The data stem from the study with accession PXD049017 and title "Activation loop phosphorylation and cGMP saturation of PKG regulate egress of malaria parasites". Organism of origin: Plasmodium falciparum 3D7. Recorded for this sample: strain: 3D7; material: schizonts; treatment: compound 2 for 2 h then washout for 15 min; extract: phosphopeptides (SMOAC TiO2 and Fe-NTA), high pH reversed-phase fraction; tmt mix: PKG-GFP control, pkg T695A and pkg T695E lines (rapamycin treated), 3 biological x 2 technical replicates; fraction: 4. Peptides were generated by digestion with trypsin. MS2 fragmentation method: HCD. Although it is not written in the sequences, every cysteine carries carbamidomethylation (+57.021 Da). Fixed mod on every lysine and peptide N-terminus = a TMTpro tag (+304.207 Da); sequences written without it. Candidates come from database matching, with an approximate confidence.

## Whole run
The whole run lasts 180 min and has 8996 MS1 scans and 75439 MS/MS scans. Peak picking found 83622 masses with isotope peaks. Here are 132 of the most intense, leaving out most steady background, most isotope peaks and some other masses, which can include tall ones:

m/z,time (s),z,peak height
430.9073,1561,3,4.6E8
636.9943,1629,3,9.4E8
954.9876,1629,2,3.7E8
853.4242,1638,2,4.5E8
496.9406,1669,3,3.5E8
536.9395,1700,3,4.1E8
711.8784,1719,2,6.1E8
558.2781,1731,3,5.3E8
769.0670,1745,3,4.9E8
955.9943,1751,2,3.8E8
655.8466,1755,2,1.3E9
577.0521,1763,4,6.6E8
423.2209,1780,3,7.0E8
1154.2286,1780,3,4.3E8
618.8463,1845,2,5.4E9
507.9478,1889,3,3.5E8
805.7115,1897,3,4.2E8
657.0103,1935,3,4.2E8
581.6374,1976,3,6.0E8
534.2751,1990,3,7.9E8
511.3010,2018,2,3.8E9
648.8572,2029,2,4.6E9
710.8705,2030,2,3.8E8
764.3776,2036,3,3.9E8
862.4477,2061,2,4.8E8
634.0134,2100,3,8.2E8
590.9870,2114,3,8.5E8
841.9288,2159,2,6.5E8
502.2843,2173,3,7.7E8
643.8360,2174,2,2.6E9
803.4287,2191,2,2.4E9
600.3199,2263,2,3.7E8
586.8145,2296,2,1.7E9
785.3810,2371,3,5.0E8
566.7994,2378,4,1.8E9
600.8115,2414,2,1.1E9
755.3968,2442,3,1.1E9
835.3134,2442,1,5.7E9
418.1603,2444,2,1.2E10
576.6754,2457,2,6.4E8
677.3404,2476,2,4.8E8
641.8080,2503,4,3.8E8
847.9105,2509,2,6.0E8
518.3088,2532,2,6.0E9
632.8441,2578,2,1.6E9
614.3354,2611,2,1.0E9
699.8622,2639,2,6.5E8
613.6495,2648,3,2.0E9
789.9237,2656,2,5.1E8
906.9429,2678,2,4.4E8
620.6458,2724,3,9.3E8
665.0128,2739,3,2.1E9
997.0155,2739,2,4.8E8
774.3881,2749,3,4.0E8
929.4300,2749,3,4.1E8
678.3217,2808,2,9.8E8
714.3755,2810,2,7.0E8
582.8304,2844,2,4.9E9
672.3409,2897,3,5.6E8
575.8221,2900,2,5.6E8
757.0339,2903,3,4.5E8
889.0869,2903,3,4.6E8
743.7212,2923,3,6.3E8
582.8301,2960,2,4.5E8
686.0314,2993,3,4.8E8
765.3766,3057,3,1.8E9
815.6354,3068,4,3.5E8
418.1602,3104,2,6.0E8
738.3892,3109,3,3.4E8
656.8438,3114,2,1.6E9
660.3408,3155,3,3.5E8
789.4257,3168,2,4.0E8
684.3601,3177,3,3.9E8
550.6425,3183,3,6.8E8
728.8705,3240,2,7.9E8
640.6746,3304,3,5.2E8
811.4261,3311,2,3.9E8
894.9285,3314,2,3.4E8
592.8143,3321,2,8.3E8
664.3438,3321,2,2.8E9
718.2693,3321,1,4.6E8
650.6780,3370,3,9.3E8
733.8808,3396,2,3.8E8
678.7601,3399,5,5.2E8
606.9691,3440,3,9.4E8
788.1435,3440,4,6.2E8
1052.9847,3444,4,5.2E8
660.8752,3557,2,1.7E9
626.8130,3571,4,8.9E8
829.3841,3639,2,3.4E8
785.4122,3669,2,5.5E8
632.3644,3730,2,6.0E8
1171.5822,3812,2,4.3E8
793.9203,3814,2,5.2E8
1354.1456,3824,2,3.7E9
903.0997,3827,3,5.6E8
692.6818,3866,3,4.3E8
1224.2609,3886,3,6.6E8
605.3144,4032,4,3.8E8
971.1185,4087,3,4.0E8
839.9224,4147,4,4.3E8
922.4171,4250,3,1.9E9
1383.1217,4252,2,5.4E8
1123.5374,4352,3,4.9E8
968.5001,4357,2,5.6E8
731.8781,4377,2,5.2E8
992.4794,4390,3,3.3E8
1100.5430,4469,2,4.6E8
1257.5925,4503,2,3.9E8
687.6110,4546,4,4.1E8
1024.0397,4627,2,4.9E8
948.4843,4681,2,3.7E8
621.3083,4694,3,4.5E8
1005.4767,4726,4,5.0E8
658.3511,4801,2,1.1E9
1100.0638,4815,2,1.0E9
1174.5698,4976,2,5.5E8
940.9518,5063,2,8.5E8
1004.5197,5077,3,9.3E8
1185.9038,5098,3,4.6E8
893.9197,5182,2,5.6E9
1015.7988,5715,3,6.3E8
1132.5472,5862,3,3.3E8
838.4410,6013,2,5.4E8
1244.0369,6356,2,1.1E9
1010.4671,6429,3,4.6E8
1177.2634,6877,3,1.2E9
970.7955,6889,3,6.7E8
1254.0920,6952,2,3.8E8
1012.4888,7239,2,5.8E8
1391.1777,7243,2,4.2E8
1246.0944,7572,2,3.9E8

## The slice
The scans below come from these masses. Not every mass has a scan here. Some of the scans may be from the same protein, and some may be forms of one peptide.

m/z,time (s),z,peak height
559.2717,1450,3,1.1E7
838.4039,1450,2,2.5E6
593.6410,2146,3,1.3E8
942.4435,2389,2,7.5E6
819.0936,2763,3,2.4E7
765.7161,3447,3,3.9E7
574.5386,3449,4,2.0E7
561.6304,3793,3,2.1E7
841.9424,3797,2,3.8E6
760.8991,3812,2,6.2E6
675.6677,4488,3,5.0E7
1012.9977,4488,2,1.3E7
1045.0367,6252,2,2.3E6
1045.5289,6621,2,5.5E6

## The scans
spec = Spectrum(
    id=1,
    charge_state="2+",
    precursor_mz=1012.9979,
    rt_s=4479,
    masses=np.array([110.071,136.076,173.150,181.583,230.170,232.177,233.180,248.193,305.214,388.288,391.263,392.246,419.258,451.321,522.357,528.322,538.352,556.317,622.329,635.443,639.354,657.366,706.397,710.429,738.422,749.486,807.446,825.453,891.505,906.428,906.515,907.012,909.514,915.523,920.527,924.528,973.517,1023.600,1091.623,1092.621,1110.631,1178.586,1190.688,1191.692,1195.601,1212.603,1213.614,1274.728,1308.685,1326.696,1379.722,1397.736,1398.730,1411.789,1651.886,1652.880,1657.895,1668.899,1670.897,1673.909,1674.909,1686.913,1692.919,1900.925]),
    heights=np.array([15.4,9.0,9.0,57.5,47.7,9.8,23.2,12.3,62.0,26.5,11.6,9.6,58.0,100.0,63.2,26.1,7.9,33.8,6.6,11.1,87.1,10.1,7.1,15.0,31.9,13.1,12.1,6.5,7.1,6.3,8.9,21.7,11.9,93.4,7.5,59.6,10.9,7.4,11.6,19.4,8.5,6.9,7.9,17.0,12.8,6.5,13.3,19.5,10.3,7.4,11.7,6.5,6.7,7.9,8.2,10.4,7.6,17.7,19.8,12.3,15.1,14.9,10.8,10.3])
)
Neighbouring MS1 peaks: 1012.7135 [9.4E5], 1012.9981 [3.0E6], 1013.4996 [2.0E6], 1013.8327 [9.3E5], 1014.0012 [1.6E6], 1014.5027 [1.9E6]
Peak identities: 451.321 -> y1 +K | 522.357 -> y2 +A | 635.443 -> y3 +I | 749.486 -> y4 +N | 909.514 -> y5 +C | 419.258 -> b1 +N | 556.317 -> b2 +H | 1091.623 -> y7-H3PO4 | 1190.688 -> y8-H3PO4 | 639.354 -> b3-H3PO4 | 738.422 -> b4-H3PO4 | 391.263 -> a1 | 528.322 -> a2 | 110.071 -> imm(H) | 305.214 -> cleaved tag
Peptide call: NHT[Phospho]VS[Phospho]LCNIAK - secure, 99%

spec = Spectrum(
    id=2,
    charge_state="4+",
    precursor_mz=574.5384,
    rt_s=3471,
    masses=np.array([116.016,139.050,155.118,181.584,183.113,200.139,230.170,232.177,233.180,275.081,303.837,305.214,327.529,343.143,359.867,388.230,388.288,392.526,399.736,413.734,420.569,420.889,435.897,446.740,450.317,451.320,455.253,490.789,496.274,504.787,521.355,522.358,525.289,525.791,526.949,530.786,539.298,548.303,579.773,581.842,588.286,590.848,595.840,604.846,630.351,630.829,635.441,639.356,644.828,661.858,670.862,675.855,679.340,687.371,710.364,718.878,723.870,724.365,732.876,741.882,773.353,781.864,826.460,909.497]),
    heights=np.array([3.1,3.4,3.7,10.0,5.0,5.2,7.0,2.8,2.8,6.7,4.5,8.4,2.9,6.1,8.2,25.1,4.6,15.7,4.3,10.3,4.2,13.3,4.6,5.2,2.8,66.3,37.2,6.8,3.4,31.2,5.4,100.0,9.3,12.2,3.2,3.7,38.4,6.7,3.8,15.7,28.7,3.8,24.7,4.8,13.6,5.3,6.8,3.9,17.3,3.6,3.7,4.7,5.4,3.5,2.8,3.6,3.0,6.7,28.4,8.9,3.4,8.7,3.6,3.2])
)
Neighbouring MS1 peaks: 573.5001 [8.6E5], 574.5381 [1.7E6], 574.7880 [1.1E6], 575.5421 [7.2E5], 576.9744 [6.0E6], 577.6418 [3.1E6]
Compared with scan 1, the neutral mass is about 270.14 Da heavier. Shared peaks include scan 1's y1, y2 and y3. Moved by the same mass: scan 1's b2 to 826.460 (b4 here).
Peak identities: 451.320 -> y1 +K | 522.358 -> y2 +A | 635.441 -> y3 +I | 826.460 -> b4 | 413.734 -> b4++ | 504.787 -> b6-H3PO4++ | 588.286 -> b7-H3PO4++ | 781.864 -> b10-H3PO4++ | 275.081 -> int CN | 305.214 -> cleaved tag
Peptide call: NRNHT[Phospho]VS[Phospho]LCNIAK - secure, 99%

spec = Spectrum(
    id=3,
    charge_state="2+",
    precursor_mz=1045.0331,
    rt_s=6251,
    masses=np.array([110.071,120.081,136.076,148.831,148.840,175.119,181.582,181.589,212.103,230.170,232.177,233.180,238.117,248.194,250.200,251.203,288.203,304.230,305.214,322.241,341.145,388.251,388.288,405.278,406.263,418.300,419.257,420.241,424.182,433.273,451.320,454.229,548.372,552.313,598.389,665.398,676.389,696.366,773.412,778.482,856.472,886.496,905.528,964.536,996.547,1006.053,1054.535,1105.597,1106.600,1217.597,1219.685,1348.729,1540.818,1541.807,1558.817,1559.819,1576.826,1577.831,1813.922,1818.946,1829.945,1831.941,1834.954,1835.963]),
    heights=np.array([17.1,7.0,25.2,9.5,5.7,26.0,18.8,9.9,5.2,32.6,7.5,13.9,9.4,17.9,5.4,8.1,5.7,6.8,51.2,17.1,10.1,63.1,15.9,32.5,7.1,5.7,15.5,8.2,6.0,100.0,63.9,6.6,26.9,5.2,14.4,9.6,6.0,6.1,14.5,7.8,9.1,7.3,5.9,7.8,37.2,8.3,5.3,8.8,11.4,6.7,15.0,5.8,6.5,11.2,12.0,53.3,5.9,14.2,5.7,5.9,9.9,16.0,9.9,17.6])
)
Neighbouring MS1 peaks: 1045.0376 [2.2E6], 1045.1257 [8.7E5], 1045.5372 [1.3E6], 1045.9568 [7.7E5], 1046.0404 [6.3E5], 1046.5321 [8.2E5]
Peak identities: 175.119 -> y1 +R | 288.203 -> y2 +L | 552.313 -> y4 +YT | 665.398 -> y5 +L | 778.482 -> y6 +I | 433.273 -> b1 +Q | 773.412 -> b4 +PNE | 886.496 -> b5 +I | 1105.597 -> y10-H3PO4 | 1558.817 -> y14-H3PO4 | 405.278 -> a1 | 341.145 -> int PNE | 454.229 -> int PNEI | 136.076 -> imm(Y) | 305.214 -> cleaved tag | 1106.600 -> y10-H3PO4 13C
Peptide call: QPNEIS[Phospho]NGSILYTLR - favoured, 65%; alternatively QPNEISNGS[Phospho]ILYTLR - outside chance, 30%

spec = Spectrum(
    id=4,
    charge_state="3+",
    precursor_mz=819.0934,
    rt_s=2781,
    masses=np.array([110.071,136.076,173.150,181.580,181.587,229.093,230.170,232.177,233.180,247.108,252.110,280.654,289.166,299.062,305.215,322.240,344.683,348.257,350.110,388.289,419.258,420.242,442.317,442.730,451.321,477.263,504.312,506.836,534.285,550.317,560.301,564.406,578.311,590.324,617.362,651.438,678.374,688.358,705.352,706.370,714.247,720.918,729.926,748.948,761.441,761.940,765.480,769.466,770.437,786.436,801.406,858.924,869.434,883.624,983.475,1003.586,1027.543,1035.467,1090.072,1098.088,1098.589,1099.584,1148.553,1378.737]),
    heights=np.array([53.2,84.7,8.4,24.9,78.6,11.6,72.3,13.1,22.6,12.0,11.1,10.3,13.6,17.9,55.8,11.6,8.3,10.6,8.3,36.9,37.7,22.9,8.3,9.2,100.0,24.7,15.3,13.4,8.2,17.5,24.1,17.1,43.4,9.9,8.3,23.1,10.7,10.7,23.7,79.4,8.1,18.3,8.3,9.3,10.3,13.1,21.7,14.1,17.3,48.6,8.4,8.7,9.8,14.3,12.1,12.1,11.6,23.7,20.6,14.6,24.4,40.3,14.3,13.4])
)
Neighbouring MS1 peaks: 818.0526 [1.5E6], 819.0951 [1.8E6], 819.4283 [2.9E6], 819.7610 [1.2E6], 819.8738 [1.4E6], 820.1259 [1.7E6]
Peak identities: 451.321 -> y1 +K | 883.624 -> y2 +K | 442.317 -> y2++ | 506.836 -> y3++ +E | 419.258 -> b1 +N | 590.324 -> b3 +GN | 705.352 -> b4 +D | 1035.467 -> b7 +DTN | 1148.553 -> b8 +L | 769.466 -> y8-H3PO4++ | 786.436 -> parent-H3PO4+++ | 305.215 -> cleaved tag
Peptide call: NGNDDTNLS[Phospho]QEKK - secure, 98%

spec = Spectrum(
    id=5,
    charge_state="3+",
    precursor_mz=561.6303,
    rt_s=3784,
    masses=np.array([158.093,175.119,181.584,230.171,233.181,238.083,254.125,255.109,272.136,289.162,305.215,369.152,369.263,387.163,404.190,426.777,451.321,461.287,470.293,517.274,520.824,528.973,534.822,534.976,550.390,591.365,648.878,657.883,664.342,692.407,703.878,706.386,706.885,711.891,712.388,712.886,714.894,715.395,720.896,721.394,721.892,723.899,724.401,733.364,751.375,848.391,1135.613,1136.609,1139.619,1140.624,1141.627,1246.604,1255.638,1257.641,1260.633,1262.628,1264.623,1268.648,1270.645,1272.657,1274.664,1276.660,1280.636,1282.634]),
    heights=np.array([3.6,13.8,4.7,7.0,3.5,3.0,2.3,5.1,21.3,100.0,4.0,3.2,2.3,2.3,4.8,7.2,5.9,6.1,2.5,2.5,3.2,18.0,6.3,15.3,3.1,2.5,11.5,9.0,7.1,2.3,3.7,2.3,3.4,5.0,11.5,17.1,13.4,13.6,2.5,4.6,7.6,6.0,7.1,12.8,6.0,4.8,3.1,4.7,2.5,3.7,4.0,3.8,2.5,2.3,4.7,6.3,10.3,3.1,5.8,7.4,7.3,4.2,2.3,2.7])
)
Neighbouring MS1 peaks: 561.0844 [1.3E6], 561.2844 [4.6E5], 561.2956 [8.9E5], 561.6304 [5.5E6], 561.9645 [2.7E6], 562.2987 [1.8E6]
Peak identities: 175.119 -> y1 +R | 289.162 -> y2 +N | 404.190 -> y3 +D | 517.274 -> y4 +L | 664.342 -> y5 +F | 369.263 -> b1++ +K | 426.777 -> b2++ +D | 158.093 -> y1-NH3 | 272.136 -> y2-NH3 | 387.163 -> y3-NH3 | 733.364 -> y6-H3PO4 | 848.391 -> y7-H3PO4 | 461.287 -> b3-H3PO4++ | 534.822 -> b4-H3PO4++ | 591.365 -> b5-H3PO4++ | 648.878 -> b6-H3PO4++ | 528.973 -> parent-H3PO4+++ | 305.215 -> cleaved tag
Peptide call: KDS[Phospho]FLDNR - secure, 99%

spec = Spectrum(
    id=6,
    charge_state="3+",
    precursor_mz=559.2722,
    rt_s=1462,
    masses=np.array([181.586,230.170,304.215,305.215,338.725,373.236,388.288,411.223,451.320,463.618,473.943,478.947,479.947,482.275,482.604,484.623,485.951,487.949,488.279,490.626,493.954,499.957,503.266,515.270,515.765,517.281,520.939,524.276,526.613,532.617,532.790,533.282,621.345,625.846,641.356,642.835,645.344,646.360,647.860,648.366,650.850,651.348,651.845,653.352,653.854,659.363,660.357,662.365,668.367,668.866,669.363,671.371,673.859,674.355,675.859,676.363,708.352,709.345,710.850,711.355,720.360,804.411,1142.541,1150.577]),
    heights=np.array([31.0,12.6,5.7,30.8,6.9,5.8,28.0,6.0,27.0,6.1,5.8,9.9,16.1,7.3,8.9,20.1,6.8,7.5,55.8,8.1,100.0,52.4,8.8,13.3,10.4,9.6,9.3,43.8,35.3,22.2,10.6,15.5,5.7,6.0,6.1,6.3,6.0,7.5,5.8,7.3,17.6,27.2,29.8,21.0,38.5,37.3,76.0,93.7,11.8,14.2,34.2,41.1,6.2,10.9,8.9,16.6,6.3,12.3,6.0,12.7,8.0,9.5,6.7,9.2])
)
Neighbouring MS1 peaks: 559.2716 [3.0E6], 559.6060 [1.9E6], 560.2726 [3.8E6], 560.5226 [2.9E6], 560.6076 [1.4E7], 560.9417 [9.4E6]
Peak identities: 451.320 -> y1 +K | 304.215 -> y2++ +R | 621.345 -> b2 +CR | 338.725 -> y3-H3PO4++ | 804.411 -> b4-H3PO4 | 526.613 -> parent-H3PO4+++ | 305.215 -> cleaved tag
Peptide call: CRNS[Phospho]S[Phospho]RK - probable, 90%

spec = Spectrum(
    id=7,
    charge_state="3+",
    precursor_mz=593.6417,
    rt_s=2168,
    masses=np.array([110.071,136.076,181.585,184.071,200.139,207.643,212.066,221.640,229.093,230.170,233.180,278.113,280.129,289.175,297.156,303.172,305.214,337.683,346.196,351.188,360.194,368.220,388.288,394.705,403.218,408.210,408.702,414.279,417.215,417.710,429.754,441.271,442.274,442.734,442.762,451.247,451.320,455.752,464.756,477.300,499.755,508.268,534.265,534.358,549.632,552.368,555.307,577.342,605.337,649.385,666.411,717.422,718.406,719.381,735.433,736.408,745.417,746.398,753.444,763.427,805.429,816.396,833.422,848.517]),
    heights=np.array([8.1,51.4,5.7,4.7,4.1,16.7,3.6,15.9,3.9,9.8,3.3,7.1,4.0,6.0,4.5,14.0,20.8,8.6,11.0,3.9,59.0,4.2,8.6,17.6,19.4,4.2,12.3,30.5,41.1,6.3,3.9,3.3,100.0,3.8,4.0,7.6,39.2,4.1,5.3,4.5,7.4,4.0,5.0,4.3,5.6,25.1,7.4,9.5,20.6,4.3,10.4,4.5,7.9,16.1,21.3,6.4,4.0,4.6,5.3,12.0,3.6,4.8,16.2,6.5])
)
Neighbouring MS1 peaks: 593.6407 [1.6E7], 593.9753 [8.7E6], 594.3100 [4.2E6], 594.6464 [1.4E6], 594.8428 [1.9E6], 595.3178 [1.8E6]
Peak identities: 451.320 -> y1 +K | 552.368 -> y2 +T | 666.411 -> y3 +N | 442.274 -> b1 +H | 221.640 -> b1++ | 605.337 -> b2 +Y | 303.172 -> b2++ | 719.381 -> b3 +N | 360.194 -> b3++ | 833.422 -> b4 +N | 417.215 -> b4++ | 534.358 -> y2-H2O | 649.385 -> y3-NH3 | 735.433 -> y4-H3PO4 | 368.220 -> y4-H3PO4++ | 848.517 -> y5-H3PO4 | 351.188 -> b3-H2O++ | 816.396 -> b4-NH3 | 408.210 -> b4-H2O++ | 408.702 -> b4-NH3++ | 464.756 -> b5-H2O++ | 508.268 -> b6-H3PO4++ | 414.279 -> a1 | 577.342 -> a2 | 805.429 -> a4 | 229.093 -> int NN | 278.113 -> int YN | 110.071 -> imm(H) | 136.076 -> imm(Y) | 305.214 -> cleaved tag
Peptide call: HYNNIS[Phospho]NTK - secure, 99%

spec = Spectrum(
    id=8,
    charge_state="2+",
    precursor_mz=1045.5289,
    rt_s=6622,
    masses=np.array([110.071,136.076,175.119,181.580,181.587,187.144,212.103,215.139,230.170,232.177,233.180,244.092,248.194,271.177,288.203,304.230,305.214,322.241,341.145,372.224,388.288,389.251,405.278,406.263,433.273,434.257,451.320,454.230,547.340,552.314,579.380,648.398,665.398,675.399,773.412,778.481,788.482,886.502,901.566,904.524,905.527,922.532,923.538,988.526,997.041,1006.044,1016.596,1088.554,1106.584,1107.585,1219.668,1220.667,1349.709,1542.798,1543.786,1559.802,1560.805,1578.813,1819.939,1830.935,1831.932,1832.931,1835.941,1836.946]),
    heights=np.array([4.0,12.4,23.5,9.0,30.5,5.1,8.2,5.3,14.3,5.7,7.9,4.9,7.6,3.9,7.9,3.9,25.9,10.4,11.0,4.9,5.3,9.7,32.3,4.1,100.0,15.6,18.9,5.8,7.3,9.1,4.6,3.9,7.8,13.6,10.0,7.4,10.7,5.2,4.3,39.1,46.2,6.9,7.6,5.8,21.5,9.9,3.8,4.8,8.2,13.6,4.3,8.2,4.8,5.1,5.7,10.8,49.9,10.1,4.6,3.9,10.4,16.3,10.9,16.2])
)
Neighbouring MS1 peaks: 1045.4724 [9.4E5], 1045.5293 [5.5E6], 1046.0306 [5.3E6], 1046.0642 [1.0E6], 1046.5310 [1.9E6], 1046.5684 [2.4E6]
Peak identities: 175.119 -> y1 +R | 288.203 -> y2 +L | 389.251 -> y3 +T | 552.314 -> y4 +Y | 665.398 -> y5 +L | 778.481 -> y6 +I | 922.532 -> y8 +GS | 433.273 -> b1 +Q | 773.412 -> b4 +PNE | 886.502 -> b5 +I | 271.177 -> y2-NH3 | 372.224 -> y3-NH3 | 904.524 -> y8-H2O | 1106.584 -> y10-H3PO4 | 1219.668 -> y11-H3PO4 | 1559.802 -> y14-H3PO4 | 405.278 -> a1 | 187.144 -> int TL-CO | 212.103 -> int PN | 215.139 -> int TL | 244.092 -> int NE | 341.145 -> int PNE | 454.230 -> int PNEI | 136.076 -> imm(Y) | 305.214 -> cleaved tag | 923.538 -> y8 13C
Peptide call: QPNEIS[Phospho]N[Deamidated]GSILYTLR - probable, 90%

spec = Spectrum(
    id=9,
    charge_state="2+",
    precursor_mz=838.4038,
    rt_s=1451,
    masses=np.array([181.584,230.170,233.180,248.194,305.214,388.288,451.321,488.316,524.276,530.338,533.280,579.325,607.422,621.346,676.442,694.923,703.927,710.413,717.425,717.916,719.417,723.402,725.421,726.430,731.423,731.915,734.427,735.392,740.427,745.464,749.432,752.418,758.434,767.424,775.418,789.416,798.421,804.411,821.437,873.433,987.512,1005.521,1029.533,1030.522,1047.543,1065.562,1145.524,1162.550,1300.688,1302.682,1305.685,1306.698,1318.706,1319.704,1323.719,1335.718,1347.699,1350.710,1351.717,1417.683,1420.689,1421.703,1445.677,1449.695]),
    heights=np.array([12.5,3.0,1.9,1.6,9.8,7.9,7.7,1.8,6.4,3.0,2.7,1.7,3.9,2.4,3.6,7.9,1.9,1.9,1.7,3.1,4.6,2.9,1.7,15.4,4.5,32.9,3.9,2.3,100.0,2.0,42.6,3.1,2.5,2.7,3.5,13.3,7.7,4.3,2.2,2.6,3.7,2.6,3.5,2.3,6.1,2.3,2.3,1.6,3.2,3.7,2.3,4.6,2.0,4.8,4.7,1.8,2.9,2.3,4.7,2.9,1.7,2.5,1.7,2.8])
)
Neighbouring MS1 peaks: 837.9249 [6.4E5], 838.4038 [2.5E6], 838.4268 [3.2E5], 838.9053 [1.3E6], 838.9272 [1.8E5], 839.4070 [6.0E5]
Peak identities: 451.321 -> y1 +K | 607.422 -> y2 +R | 621.346 -> b2 +CR | 735.392 -> b3 +N | 676.442 -> y3-H3PO4 | 804.411 -> b4-H3PO4 | 789.416 -> parent-H3PO4++ | 305.214 -> cleaved tag
Peptide call: CRNS[Phospho]S[Phospho]RK - probable, 90%

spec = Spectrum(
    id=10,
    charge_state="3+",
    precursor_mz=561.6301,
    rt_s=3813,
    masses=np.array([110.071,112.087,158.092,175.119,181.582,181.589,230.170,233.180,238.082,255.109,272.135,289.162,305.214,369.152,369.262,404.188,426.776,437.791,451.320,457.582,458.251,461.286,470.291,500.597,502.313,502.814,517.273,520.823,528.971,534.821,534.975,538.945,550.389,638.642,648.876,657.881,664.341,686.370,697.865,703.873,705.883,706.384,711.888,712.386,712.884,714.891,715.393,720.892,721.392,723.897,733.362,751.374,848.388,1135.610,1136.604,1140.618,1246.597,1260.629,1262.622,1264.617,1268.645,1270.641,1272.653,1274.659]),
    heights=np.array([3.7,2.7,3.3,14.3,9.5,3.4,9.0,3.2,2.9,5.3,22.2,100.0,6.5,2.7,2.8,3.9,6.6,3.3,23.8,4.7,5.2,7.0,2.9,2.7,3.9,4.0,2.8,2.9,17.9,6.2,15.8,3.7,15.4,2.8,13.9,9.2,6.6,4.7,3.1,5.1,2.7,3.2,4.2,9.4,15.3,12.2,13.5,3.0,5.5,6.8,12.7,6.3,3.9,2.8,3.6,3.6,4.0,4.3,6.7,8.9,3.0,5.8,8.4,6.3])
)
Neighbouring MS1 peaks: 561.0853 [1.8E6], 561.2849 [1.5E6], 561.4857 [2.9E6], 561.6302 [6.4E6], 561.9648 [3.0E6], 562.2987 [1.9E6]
The same precursor as scan 5 and at about the same time. Recurring here: that scan's b1++, b2++, y1, y2, y3, y4 and y5.
Peak identities: 175.119 -> y1 +R | 289.162 -> y2 +N | 404.188 -> y3 +D | 517.273 -> y4 +L | 664.341 -> y5 +F | 369.262 -> b1++ +K | 426.776 -> b2++ +D | 697.865 -> b6++ | 158.092 -> y1-NH3 | 272.135 -> y2-NH3 | 733.362 -> y6-H3PO4 | 848.388 -> y7-H3PO4 | 461.286 -> b3-H3PO4++ | 534.821 -> b4-H3PO4++ | 648.876 -> b6-H3PO4++ | 528.971 -> parent-H3PO4+++ | 112.087 -> imm(R-NH3) | 305.214 -> cleaved tag
Peptide call: KDS[Phospho]FLDNR - secure, 99%

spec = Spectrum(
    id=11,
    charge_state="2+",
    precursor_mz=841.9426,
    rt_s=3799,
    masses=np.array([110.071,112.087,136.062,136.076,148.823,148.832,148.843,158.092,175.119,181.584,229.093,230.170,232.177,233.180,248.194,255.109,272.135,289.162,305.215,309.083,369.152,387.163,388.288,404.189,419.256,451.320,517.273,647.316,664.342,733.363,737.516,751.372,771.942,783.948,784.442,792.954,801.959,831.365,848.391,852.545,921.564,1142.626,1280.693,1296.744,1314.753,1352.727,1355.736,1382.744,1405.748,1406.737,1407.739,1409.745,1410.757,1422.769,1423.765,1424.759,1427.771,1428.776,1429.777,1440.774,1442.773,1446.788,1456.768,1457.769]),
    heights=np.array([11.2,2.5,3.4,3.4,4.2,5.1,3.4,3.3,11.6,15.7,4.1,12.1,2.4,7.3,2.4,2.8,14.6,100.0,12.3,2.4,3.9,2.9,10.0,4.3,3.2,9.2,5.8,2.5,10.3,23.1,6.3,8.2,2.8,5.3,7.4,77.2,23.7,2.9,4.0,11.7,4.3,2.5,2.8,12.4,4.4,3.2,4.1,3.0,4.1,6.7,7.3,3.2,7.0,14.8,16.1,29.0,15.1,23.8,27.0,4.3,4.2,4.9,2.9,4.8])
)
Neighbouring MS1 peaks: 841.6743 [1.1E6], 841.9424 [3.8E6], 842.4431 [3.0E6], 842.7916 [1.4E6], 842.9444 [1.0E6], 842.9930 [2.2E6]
The same neutral mass as scan 5, at another charge and at about the same time. Recurring here: that scan's y1, y2, y3, y4 and y5.
Peak identities: 175.119 -> y1 +R | 289.162 -> y2 +N | 404.189 -> y3 +D | 517.273 -> y4 +L | 664.342 -> y5 +F | 737.516 -> b1 +K | 852.545 -> b2 +D | 158.092 -> y1-NH3 | 272.135 -> y2-NH3 | 387.163 -> y3-NH3 | 647.316 -> y5-NH3 | 733.363 -> y6-H3PO4 | 848.391 -> y7-H3PO4 | 921.564 -> b3-H3PO4 | 1296.744 -> b6-H3PO4 | 792.954 -> parent-H3PO4++ | 112.087 -> imm(R-NH3) | 305.215 -> cleaved tag
Peptide call: KDS[Phospho]FLDNR - secure, 99%

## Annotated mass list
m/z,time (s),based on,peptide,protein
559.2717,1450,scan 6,CRNS[Phospho]S[Phospho]RK,Pv-fam-g protein (Q8IKS5)
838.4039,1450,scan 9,CRNS[Phospho]S[Phospho]RK,Pv-fam-g protein (Q8IKS5)
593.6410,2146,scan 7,HYNNIS[Phospho]NTK,Pv-fam-g protein (Q8IKS5)
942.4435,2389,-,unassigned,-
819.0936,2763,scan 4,NGNDDTNLS[Phospho]QEKK,Pv-fam-g protein (Q8IKS5)
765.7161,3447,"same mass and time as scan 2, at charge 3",NRNHT[Phospho]VS[Phospho]LCNIAK,Pv-fam-g protein (Q8IKS5)
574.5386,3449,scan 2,NRNHT[Phospho]VS[Phospho]LCNIAK,Pv-fam-g protein (Q8IKS5)
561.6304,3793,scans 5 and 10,KDS[Phospho]FLDNR,Pv-fam-g protein (Q8IKS5)
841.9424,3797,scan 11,KDS[Phospho]FLDNR,Pv-fam-g protein (Q8IKS5)
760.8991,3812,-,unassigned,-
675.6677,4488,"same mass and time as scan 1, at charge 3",NHT[Phospho]VS[Phospho]LCNIAK,Pv-fam-g protein (Q8IKS5)
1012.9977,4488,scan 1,NHT[Phospho]VS[Phospho]LCNIAK,Pv-fam-g protein (Q8IKS5)
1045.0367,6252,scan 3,QPNEIS[Phospho]NGSILYTLR (site uncertain),Pv-fam-g protein (Q8IKS5)
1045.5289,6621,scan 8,QPNEIS[Phospho]N[Deamidated]GSILYTLR,Pv-fam-g protein (Q8IKS5)

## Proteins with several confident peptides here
- Scans 1, 2, 3, 4, 5, 6, 7, 8, 9, 10 and 11: 7 peptides of Pv-fam-g protein (PF3D7_1455300, Q8IKS5). These scans cover residues 4-10, 52-64, 70-82, 128-142, 290-297 and 525-533 of its 610 residues.